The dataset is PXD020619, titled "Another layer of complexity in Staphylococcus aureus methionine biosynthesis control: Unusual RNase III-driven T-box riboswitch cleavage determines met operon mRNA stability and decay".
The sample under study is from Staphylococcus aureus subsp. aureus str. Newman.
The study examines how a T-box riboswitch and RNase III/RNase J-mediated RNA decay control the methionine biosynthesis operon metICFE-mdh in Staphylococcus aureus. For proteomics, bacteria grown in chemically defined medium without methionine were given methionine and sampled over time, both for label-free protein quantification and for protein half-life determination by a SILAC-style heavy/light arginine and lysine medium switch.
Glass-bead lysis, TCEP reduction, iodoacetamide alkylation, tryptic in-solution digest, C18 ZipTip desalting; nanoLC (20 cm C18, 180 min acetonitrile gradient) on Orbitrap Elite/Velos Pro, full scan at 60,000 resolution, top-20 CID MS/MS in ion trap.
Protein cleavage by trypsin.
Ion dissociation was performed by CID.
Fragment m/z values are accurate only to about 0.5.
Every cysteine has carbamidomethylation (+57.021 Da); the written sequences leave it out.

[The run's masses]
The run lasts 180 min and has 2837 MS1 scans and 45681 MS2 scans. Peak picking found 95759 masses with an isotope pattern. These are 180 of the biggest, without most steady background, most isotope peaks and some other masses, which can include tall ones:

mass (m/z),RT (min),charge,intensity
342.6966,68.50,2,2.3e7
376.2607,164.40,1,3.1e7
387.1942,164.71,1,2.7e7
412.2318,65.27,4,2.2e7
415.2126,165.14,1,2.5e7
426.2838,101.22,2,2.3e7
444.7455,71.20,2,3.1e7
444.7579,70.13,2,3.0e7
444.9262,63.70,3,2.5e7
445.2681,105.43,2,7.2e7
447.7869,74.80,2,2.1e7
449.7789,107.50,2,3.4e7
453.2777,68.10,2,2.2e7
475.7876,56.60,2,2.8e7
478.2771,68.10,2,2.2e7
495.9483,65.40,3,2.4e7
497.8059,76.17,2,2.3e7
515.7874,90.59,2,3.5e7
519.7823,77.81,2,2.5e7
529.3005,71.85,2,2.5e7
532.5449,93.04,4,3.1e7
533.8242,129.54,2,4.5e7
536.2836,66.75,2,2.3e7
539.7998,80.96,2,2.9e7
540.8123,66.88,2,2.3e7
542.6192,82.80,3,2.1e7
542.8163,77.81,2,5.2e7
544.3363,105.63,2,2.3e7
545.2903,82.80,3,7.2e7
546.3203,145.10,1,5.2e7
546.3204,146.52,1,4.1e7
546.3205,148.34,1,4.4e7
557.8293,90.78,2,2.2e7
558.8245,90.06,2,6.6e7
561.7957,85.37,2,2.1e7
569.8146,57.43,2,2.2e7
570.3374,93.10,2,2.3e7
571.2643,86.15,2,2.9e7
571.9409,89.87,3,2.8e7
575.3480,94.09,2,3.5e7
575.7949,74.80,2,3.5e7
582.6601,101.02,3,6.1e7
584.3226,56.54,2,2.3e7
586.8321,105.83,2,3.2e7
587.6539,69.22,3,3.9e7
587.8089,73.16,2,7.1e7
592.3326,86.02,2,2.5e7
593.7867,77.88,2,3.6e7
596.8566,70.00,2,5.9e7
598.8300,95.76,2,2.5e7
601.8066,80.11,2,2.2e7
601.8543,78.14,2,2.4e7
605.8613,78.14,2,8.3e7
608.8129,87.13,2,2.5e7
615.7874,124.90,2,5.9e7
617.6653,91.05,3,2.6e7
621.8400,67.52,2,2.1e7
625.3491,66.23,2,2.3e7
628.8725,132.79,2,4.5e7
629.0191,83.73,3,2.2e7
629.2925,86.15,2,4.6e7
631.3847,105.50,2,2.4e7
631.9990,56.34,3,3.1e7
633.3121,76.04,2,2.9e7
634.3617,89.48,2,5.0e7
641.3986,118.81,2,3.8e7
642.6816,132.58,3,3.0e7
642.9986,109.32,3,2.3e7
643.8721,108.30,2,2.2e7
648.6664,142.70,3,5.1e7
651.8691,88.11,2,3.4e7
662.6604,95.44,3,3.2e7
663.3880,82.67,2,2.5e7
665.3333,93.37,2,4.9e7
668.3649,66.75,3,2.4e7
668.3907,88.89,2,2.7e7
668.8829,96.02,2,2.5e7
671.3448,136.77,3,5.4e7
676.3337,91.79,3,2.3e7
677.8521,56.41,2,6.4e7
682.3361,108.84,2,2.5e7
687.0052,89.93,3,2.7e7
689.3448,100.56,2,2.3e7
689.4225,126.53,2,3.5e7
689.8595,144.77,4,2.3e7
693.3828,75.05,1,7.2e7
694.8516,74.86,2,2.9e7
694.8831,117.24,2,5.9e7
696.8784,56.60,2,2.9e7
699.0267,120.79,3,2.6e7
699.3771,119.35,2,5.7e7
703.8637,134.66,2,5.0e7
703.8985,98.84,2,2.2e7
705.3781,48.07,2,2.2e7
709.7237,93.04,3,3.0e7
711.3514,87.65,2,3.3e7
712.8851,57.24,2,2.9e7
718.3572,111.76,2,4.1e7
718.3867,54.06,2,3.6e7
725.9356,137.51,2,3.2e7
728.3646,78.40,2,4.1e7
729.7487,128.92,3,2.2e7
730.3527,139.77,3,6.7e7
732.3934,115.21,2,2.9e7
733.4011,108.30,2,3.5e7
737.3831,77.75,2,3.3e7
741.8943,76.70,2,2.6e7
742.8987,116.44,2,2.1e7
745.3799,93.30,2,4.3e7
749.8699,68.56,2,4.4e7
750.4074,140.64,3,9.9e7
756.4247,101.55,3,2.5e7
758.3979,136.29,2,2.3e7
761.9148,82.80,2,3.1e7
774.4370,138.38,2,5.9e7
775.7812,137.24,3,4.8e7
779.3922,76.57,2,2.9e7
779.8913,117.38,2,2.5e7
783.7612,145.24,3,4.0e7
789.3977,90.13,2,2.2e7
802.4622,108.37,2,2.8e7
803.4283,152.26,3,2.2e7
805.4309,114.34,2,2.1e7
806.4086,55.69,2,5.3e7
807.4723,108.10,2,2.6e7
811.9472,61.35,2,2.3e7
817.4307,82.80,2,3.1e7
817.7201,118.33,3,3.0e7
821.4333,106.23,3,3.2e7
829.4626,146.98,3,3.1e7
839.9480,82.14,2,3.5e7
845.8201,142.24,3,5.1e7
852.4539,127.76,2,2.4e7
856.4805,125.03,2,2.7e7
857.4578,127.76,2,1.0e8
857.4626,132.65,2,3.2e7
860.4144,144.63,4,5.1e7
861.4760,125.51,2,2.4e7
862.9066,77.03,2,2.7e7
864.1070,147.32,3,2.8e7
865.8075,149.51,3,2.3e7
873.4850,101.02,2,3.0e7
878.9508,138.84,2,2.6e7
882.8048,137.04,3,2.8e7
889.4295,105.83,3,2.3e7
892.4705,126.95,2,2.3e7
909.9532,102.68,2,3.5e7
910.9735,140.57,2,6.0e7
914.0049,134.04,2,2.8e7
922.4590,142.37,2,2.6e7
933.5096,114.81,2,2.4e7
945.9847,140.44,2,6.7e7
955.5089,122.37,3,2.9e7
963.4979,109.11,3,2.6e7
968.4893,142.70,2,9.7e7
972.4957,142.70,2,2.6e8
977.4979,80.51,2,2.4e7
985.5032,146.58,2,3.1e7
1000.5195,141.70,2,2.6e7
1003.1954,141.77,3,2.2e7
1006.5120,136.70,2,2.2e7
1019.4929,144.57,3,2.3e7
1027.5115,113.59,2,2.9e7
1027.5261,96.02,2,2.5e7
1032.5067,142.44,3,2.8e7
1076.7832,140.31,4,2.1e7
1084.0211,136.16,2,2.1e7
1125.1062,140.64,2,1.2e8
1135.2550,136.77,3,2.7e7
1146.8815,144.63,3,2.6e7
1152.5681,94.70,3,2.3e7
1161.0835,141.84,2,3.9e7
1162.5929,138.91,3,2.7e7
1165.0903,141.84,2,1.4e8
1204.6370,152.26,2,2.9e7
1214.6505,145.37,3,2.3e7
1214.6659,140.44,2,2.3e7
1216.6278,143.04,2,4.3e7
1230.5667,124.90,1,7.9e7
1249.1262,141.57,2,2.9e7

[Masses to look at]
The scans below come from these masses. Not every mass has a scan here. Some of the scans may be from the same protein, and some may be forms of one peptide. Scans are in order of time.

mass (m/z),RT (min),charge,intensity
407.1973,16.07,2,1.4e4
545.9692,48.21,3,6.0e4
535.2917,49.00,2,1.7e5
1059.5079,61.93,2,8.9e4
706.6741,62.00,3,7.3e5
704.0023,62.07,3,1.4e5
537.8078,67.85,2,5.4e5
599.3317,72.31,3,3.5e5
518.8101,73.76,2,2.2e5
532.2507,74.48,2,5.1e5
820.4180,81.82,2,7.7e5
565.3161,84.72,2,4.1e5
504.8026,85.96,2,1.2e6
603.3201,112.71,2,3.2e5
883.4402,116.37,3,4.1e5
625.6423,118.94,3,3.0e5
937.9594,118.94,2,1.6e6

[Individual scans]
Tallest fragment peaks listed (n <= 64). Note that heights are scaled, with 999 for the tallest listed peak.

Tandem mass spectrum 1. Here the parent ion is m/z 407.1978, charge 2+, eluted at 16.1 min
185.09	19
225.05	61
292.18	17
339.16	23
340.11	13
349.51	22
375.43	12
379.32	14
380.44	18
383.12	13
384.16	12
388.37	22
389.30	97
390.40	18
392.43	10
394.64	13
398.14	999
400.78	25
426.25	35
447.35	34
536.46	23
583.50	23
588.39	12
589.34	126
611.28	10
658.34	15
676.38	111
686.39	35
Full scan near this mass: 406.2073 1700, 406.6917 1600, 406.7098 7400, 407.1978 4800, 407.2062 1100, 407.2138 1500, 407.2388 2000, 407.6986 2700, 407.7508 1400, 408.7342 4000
Interpretation: HSYGPSR[+10.0083] (0.98)
Protein: GTP pyrophosphokinase (relA, P0A0F0)
Fragment ions: 398.14 (parent-H2O++) | 589.34 (y(5)) | 676.38 (y(6)) | 225.05 (b(2)) | 426.25 (y(4)) | 339.16 (y(6)++) | 388.37 (b(3))

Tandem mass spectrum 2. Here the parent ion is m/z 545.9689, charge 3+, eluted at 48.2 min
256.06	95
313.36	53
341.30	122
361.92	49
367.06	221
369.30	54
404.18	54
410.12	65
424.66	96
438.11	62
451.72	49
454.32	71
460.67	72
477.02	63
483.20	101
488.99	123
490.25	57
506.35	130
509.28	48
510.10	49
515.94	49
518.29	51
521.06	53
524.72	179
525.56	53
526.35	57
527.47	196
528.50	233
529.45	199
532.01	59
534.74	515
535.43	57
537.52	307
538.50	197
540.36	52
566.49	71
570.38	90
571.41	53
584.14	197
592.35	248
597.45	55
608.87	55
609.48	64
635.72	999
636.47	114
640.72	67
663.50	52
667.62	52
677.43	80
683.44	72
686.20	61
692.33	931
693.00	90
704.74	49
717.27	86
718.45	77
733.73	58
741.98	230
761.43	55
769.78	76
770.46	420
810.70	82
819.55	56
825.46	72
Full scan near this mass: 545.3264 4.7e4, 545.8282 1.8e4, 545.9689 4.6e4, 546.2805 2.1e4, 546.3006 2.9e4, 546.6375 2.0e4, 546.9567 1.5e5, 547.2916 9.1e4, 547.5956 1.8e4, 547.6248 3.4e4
Interpretation: not identified

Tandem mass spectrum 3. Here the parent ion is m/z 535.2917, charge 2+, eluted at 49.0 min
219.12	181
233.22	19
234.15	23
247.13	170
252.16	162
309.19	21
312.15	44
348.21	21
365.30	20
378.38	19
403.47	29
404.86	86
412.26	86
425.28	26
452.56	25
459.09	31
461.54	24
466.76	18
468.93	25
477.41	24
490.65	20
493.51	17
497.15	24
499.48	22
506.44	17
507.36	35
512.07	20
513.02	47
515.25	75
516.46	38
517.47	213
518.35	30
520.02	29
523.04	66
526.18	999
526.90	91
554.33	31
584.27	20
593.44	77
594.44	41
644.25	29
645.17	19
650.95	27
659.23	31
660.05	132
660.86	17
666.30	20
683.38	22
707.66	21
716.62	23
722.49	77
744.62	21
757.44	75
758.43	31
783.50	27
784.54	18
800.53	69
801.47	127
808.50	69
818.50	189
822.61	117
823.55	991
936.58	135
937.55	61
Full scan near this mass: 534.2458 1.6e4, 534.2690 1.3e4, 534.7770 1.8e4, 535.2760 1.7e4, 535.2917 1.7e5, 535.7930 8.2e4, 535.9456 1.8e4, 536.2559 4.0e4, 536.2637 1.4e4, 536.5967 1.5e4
Interpretation: FVTENNIPK[+8.0142] (0.99)
Protein: Uncharacterized protein (NWMN_0369, A0A0H3K690)
Fragment ions: 526.18 (parent-H2O++) | 823.55 (y(7)) | 818.50 (b(7)) | 219.12 (a(2)) | 247.13 (b(2)) | 252.16 (y(2)) | 801.47 (b(7)-NH3) | 412.26 (y(7)++) | 722.49 (y(6)) | 593.44 (y(5)) | 800.53 (b(7)-H2O) | 477.41 (b(4)) | 234.15 (y(2)-H2O) | 348.21 (b(3)) | 365.30 (y(3))

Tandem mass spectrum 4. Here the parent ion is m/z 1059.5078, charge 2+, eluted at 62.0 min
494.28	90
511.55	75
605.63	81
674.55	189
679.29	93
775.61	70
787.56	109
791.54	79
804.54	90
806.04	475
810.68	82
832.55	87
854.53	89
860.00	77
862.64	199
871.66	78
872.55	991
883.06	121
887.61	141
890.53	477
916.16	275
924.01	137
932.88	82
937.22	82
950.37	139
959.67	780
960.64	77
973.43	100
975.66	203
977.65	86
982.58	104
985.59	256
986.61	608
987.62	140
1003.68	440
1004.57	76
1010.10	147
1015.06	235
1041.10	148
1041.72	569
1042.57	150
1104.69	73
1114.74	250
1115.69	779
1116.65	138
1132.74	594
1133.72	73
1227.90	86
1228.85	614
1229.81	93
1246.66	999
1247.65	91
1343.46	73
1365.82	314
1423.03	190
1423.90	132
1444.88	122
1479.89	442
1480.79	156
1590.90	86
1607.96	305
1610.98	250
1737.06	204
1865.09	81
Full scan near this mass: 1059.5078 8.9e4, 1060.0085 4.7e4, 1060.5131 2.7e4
Interpretation: VTSGYMGGHIENPTYEQVK[+8.0142] (0.99)
Protein: Peptide methionine sulfoxide reductase MsrA 1 (msrA1, P0A081)
Fragment ions: 1246.66 (b(12)) | 872.55 (y(7)) | 959.67 (y(17)++) | 1115.69 (y(9)) | 1228.85 (y(10)) | 986.61 (y(8)) | 1132.74 (b(11)) | 890.53 (b(9)) | 806.04 (y(14)++) | 1479.89 (y(13)) | 1003.68 (b(10)) | 1365.82 (y(11)) | 1607.96 (b(15)) | 916.16 (y(16)++) | 985.59 (b(10)-H2O) | 1114.74 (b(11)-H2O) | 1610.98 (y(14)) | 1737.06 (b(16)) | 975.66 (a(10)) | 1423.03 (y(12)) | 674.55 (y(5)) | 1480.79 (y(13) iso1) | 1010.10 (y(18)++) | 887.61 (y(15)++) | 987.62 (y(8) iso1) | 1116.65 (y(9) iso1) | 1423.90 (y(12) iso1) | 1444.88 (b(14)) | 982.58 (b(18)++) | 1229.81 (y(10) iso1) | 1247.65 (b(12) iso1) | 804.54 (b(15)++) | 1590.90 (b(15)-NH3) | 1865.09 (b(17)) | 1004.57 (b(10) iso1) | 511.55 (y(4)) | 1104.69 (a(11)) | 1133.72 (b(11) iso1) | 775.61 (y(6))

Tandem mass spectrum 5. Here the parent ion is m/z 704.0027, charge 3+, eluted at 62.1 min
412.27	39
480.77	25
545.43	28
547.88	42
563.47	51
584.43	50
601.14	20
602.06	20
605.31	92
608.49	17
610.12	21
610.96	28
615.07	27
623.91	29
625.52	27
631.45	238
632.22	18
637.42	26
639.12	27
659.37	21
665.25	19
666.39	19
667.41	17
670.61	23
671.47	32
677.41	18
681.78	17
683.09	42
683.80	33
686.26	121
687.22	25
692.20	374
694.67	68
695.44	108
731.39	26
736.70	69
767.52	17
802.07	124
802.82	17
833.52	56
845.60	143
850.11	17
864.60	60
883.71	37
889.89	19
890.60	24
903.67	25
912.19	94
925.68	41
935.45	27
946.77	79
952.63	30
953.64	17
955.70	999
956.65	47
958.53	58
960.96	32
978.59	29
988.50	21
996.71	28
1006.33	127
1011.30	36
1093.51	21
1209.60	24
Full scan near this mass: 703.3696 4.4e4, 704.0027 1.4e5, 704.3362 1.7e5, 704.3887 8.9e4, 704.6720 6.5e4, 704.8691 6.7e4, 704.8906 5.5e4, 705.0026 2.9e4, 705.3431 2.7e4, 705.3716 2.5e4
Compared with scan 4, the neutral mass is about 8.01 Da lighter. Shifted by that mass, divided by the ion's charge: that scan's y(7) to 864.60, y(8) to 978.59, y(14)++ to 802.07, y(16)++ to 912.19, y(17)++ to 955.70.
Interpretation: VTSGYMGGHIENPTYEQVK (0.99)
Protein: Peptide methionine sulfoxide reductase MsrA 1 (msrA1, P0A081)
Fragment ions: 955.70 (y(17)++) | 631.45 (y(17)-H2O+++) | 1006.33 (y(18)++) | 802.07 (y(14)++) | 912.19 (y(16)++) | 864.60 (y(7)) | 978.59 (y(8)) | 623.91 (b(12)++) | 610.96 (y(10)++)

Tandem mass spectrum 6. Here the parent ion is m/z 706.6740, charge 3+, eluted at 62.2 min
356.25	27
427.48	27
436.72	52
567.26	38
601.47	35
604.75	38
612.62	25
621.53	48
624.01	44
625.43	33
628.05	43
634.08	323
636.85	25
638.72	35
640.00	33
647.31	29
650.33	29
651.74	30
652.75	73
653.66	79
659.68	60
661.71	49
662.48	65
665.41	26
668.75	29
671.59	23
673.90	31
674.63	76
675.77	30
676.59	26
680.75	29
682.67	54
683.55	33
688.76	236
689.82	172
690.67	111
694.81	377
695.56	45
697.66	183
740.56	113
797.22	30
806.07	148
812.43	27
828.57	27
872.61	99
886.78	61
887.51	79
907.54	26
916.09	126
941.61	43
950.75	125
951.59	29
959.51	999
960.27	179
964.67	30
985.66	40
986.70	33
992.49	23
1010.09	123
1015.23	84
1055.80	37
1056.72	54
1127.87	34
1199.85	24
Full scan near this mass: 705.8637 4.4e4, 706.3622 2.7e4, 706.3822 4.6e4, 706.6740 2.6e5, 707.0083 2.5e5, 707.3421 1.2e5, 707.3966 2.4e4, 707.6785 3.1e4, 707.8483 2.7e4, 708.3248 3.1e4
The same neutral mass as scan 4, in a different charge state and at about the same time. Recurring here: scan 4's y(7), y(14)++, y(15)++, y(16)++, y(17)++ and y(18)++.
Interpretation: VTSGYMGGHIENPTYEQVK[+8.0142] (0.99)
Protein: Peptide methionine sulfoxide reductase MsrA 1 (msrA1, P0A081)
Fragment ions: 959.51 (y(17)++) | 634.08 (y(17)-H2O+++) | 806.07 (y(14)++) | 916.09 (y(16)++) | 950.75 (y(17)-H2O++ or y(17)-NH3++) | 1010.09 (y(18)++) | 740.56 (y(13)++) | 872.61 (y(7)) | 887.51 (y(15)++)

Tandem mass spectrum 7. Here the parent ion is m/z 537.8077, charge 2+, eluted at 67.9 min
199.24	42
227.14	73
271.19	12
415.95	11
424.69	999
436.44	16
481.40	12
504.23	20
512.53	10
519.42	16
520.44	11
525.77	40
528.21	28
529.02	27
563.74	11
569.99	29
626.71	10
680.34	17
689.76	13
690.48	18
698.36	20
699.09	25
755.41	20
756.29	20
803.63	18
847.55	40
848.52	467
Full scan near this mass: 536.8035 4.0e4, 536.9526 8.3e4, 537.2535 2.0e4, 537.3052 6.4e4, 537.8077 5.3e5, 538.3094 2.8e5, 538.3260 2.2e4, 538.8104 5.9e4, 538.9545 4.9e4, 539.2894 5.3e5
Interpretation: ILPASQFYK[+8.0142] (0.65)
Protein: Peptide methionine sulfoxide reductase MsrA 1 (msrA1, P0A081), if the peptide is right
Fragment ions: 424.69 (y(7)++) | 848.52 (y(7)) | 227.14 (b(2)) | 199.24 (a(2))

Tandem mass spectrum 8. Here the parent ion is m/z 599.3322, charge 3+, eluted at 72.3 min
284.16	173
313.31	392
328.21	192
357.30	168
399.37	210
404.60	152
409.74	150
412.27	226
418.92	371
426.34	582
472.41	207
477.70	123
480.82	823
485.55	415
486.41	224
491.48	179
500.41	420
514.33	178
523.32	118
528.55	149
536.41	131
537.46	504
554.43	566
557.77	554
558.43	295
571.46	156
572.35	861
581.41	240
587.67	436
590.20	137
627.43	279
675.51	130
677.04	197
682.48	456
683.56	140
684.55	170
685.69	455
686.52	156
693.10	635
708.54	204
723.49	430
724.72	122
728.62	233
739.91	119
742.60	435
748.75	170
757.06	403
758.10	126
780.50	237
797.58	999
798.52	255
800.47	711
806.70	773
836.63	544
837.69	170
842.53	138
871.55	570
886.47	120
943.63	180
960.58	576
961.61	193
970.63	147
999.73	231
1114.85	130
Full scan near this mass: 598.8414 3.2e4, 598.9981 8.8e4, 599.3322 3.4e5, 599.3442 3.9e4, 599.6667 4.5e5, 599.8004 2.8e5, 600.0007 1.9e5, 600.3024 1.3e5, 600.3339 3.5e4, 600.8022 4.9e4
Interpretation: FK[+8.0142]QPTLLYDQQIQR[+10.0083] (0.99)
Protein: Exodeoxyribonuclease 7 large subunit (xseA, A6QH68)
Fragment ions: 797.58 (y(6)) | 480.82 (y(7)++) | 806.70 (b(13)++) | 693.10 (y(11)++) | 426.34 (y(3)) | 960.58 (y(7)) | 554.43 (y(4)) | 557.77 (b(9)++) | 836.63 (b(7)) | 537.46 (y(8)++) | 682.48 (y(5)) | 742.60 (b(12)++) | 723.49 (b(6)) | 500.41 (b(8)++) | 757.06 (y(12)++) | 313.31 (y(2)) | 418.92 (b(7)++) | 798.52 (y(6) iso1) | 780.50 (y(6)-NH3) | 999.73 (b(8)) | 412.27 (b(3)) | 399.37 (y(6)++) | 677.04 (b(11)-H2O++) | 961.61 (y(7) iso1) | 284.16 (b(2)) | 837.69 (b(7) iso1) | 528.55 (y(8)-H2O++) | 683.56 (y(5) iso1) | 536.41 (y(4)-H2O)

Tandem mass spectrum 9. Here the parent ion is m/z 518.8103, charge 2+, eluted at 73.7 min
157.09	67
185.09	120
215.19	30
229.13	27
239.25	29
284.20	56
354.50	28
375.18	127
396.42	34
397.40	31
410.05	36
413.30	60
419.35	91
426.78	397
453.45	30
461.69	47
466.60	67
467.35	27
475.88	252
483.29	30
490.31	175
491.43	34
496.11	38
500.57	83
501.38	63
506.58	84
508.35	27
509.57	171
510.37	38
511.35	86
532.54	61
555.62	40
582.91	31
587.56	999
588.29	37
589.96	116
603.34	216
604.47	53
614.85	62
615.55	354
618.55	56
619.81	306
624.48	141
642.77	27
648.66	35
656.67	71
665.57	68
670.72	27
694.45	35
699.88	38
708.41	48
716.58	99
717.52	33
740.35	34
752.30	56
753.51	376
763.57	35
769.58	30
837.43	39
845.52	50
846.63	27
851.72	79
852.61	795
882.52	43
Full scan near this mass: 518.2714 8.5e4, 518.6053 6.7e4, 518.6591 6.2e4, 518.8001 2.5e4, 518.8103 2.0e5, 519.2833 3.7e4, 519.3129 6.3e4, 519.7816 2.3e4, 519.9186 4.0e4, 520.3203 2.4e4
Interpretation: AIVEINELK[+8.0142] (0.99)
Protein: Uncharacterized protein (NWMN_1381, A0A0H3KGK7)
Fragment ions: 852.61 (y(7)) | 426.78 (y(7)++) | 753.51 (y(6)) | 624.48 (y(5)) | 185.09 (b(2)) | 511.35 (y(4)) | 413.30 (b(4)) | 284.20 (b(3)) | 882.52 (b(8)) | 769.58 (b(7)) | 508.35 (b(5)-H2O)

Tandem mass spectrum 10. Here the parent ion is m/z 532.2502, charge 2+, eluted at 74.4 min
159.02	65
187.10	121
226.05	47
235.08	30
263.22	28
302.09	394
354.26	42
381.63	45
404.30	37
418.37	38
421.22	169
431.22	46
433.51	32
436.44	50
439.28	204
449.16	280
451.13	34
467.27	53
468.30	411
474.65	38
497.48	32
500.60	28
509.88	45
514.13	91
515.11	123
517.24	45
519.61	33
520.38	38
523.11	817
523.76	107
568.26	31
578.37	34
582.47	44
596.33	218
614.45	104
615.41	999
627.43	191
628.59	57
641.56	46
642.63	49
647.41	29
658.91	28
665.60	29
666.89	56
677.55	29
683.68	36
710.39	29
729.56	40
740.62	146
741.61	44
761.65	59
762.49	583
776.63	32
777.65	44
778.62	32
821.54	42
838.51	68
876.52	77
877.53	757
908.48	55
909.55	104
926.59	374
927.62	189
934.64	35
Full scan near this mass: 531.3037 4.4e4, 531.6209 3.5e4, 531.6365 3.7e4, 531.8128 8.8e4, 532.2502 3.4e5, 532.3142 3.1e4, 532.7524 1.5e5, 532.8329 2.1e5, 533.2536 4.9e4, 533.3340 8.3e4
Interpretation: DADFFNQAK[+8.0142] (0.99)
Protein: Uncharacterized protein (NWMN_1324, A0A0H3KGE4)
Fragment ions: 615.41 (y(5)) | 523.11 (parent-H2O++) | 877.53 (y(7)) | 762.49 (y(6)) | 468.30 (y(4)) | 302.09 (b(3)) | 449.16 (b(4)) | 596.33 (b(5)) | 439.28 (y(7)++) | 421.22 (a(4)) | 187.10 (b(2)) | 909.55 (b(8)) | 838.51 (b(7)) | 431.22 (b(4)-H2O) | 354.26 (y(3)) | 578.37 (b(5)-H2O) | 710.39 (b(6))

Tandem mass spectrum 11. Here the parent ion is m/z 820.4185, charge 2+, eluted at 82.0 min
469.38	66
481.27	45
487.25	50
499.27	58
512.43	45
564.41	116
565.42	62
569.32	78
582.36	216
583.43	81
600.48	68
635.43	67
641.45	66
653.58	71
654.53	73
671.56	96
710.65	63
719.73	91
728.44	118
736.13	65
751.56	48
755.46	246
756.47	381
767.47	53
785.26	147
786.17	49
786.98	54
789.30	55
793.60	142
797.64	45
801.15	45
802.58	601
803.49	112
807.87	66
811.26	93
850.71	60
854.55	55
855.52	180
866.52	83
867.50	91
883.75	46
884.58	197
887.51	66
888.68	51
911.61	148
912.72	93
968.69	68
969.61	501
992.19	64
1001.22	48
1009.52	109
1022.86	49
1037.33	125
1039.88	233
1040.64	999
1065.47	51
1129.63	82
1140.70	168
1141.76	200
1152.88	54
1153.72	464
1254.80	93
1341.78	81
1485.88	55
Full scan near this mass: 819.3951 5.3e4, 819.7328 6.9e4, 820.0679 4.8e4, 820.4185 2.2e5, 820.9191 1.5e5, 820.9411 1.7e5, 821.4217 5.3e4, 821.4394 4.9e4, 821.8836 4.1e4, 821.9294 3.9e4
Interpretation: ALNSTIANVDEDIEK[+8.0142] (0.99)
Protein: Uncharacterized protein (NWMN_0369, A0A0H3K690)
Fragment ions: 1040.64 (y(9)) | 969.61 (y(8)) | 1153.72 (y(10)) | 756.47 (y(6)) | 582.36 (b(6)-H2O) | 884.58 (b(9)) | 855.52 (y(7)) | 785.26 (y(14)++) | 728.44 (y(13)++) | 671.56 (b(7) or y(12)++) | 1254.80 (y(11)) | 867.50 (b(9)-NH3) | 866.52 (b(9)-H2O) | 1341.78 (y(12)) | 654.53 (b(7)-NH3) | 653.58 (b(7)-H2O) | 600.48 (b(6)) | 469.38 (b(5)-H2O) | 641.45 (y(5)) | 1485.88 (b(14)) | 767.47 (b(8)-H2O) | 487.25 (b(5)) | 512.43 (y(4))

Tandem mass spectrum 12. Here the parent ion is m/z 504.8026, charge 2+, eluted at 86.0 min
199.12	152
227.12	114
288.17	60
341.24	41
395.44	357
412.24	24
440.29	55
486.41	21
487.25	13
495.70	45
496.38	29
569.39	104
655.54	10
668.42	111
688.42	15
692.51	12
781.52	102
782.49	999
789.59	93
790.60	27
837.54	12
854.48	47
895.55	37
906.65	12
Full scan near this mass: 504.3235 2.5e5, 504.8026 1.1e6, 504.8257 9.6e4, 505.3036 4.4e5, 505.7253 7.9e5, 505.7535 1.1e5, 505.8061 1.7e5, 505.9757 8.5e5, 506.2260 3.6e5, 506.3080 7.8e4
Interpretation: LINVEWVK[+8.0142] (0.99)
Protein: GTP pyrophosphokinase (relA, P0A0F0)
Fragment ions: 782.49 (y(6)) | 199.12 (a(2)) | 227.12 (b(2)) | 668.42 (y(5)) | 569.39 (y(4) or b(5)) | 854.48 (b(7)) | 495.70 (parent-H2O++) | 341.24 (b(3)) | 895.55 (y(7)) | 412.24 (a(4)) | 837.54 (b(7)-NH3)

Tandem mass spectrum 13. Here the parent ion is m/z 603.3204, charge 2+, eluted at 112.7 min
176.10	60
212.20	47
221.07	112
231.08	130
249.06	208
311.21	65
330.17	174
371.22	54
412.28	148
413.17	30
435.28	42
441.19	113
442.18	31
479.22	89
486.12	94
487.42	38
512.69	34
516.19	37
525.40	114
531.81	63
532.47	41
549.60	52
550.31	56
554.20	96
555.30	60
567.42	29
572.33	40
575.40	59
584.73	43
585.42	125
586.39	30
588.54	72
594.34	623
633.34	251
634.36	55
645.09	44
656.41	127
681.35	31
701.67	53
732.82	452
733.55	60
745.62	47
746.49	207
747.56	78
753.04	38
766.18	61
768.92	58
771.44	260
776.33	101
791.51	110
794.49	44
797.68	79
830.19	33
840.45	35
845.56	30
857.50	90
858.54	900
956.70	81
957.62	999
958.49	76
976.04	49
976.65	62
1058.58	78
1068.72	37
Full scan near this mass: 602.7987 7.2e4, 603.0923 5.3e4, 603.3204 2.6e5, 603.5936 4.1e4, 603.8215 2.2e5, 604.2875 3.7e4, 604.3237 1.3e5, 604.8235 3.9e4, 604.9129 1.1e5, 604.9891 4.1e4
Interpretation: FTVSDMLTVGK[+8.0142] (0.99)
Protein: Uncharacterized protein (NWMN_1323, A0A0H3K8I5)
Fragment ions: 957.62 (y(9)) | 858.54 (y(8)) | 594.34 (parent-H2O++) | 771.44 (y(7)) | 249.06 (b(2)) | 330.17 (b(3)-H2O) | 412.28 (y(4)) | 231.08 (b(2)-H2O) | 656.41 (y(6)) | 525.40 (y(5)) | 221.07 (a(2)) | 776.33 (b(7)-H2O) | 479.22 (y(9)++) | 1058.58 (y(10)) | 958.49 (y(9) iso1) | 311.21 (y(3)) | 550.31 (b(5)) | 212.20 (y(2)) | 794.49 (b(7)) | 435.28 (b(4)) | 840.45 (y(8)-H2O) | 681.35 (b(6)) | 413.17 (y(4) iso1)

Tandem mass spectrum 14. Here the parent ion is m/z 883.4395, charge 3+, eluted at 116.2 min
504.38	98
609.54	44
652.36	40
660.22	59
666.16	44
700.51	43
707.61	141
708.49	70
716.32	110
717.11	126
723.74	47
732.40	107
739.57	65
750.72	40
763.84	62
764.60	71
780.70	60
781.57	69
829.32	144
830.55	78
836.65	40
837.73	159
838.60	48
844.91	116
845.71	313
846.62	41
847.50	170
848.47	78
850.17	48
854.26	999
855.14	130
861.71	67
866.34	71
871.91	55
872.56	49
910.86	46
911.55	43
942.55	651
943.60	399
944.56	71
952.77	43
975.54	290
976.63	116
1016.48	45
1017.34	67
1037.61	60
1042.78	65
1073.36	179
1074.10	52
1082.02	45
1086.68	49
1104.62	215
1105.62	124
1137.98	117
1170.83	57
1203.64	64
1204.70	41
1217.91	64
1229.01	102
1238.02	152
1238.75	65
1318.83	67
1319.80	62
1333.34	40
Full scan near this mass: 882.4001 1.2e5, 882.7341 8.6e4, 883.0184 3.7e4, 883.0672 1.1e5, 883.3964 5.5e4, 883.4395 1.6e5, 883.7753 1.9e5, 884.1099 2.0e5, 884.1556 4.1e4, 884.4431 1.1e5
Interpretation: SRLDEVEIPYQTLEQDDIESIR (0.99)
Protein: Uncharacterized protein (NWMN_1324, A0A0H3KGE4)
Fragment ions: 854.26 (y(14)++) | 942.55 (b(8)) | 943.60 (b(8) iso1) | 975.54 (y(8)) | 1104.62 (y(9)) | 1073.36 (b(18)++) | 847.50 (y(7)) | 837.73 (b(14)++) | 1238.02 (b(21)++) | 707.61 (b(12)-H2O++) | 1105.62 (y(9) iso1) | 976.63 (y(8) iso1) | 716.32 (b(12)++) | 732.40 (y(6)) | 504.38 (y(4)) | 848.47 (y(7) iso1) | 1318.83 (y(11)) | 1319.80 (y(11) iso1) | 700.51 (b(6))

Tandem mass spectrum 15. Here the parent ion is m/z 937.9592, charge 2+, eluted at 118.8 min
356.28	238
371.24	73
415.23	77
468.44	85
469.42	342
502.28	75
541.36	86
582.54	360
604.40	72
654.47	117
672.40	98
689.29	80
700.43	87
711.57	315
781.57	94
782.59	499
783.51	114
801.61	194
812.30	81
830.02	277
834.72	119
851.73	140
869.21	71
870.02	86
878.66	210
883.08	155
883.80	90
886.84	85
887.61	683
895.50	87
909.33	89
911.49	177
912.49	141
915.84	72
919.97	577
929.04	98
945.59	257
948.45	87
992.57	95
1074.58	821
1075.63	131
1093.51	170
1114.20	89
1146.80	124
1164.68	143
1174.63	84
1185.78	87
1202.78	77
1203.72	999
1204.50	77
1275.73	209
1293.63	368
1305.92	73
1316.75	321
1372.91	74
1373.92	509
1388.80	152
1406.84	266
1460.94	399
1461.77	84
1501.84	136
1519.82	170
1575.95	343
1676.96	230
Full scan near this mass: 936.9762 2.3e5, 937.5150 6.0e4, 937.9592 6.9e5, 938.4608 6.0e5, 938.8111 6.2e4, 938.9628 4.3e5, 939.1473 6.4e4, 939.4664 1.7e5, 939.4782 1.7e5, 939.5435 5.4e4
Interpretation: TPTDSGLEEYAEILSNK[+8.0142] (0.99)
Protein: Uncharacterized protein (NWMN_1324, A0A0H3KGE4)
Fragment ions: 1203.72 (y(10)) | 1074.58 (y(9)) | 887.61 (y(16)++) | 1373.92 (y(12)) | 782.59 (y(7)) | 1460.94 (y(13)) | 1293.63 (b(12)) | 582.54 (y(5)) | 1575.95 (y(14)) | 469.42 (y(4)) | 1316.75 (y(11)) | 711.57 (y(6)) | 1406.84 (b(13)) | 945.59 (y(8)) | 356.28 (y(3)) | 1676.96 (y(15)) | 878.66 (y(16)-H2O++) | 1275.73 (b(12)-H2O) | 801.61 (b(8)) | 1093.51 (b(10)) | 1519.82 (b(14)) | 1388.80 (b(13)-H2O) | 1164.68 (b(11)) | 1501.84 (b(14)-H2O) | 654.47 (b(7)-H2O) | 672.40 (b(7)) | 929.04 (parent-H2O++) | 1185.78 (y(10)-H2O) | 541.36 (b(6)-H2O) | 1461.77 (y(13) iso1) | 415.23 (b(4)) | 502.28 (b(5))

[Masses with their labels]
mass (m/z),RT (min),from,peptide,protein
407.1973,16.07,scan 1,HSYGPSR[+10.0083],relA
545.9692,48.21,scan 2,no label,-
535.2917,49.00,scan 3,FVTENNIPK[+8.0142],Uncharacterized protein (A0A0H3K690)
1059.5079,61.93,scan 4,VTSGYMGGHIENPTYEQVK[+8.0142],msrA1
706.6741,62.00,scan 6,VTSGYMGGHIENPTYEQVK[+8.0142],msrA1
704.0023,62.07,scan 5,VTSGYMGGHIENPTYEQVK,msrA1
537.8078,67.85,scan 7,ILPASQFYK[+8.0142] (uncertain),"msrA1, if the peptide is right"
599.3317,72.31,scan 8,FK[+8.0142]QPTLLYDQQIQR[+10.0083],xseA
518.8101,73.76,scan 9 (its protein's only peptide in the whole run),AIVEINELK[+8.0142],Uncharacterized protein (A0A0H3KGK7) (rests on one peptide)
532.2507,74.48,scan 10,DADFFNQAK[+8.0142],Uncharacterized protein (A0A0H3KGE4)
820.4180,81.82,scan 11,ALNSTIANVDEDIEK[+8.0142],Uncharacterized protein (A0A0H3K690)
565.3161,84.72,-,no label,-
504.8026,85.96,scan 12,LINVEWVK[+8.0142],relA
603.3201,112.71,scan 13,FTVSDMLTVGK[+8.0142],Uncharacterized protein (A0A0H3K8I5)
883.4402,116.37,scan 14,SRLDEVEIPYQTLEQDDIESIR,Uncharacterized protein (A0A0H3KGE4)
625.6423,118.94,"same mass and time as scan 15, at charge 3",TPTDSGLEEYAEILSNK[+8.0142],Uncharacterized protein (A0A0H3KGE4)
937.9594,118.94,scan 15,TPTDSGLEEYAEILSNK[+8.0142],Uncharacterized protein (A0A0H3KGE4)

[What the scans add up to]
- Scans 1 and 12: 2 peptides of GTP pyrophosphokinase (relA, P0A0F0). These scans cover residues 464-470 and 644-651 of its 736 residues.
- Scans 3 and 11: 2 peptides of Uncharacterized protein (NWMN_0369, A0A0H3K690). These scans cover residues 125-133 and 148-162 of its 208 residues.
- Scans 10, 14 and 15: 3 peptides of Uncharacterized protein (NWMN_1324, A0A0H3KGE4). These scans cover residues 72-88 and 224-254 of its 269 residues.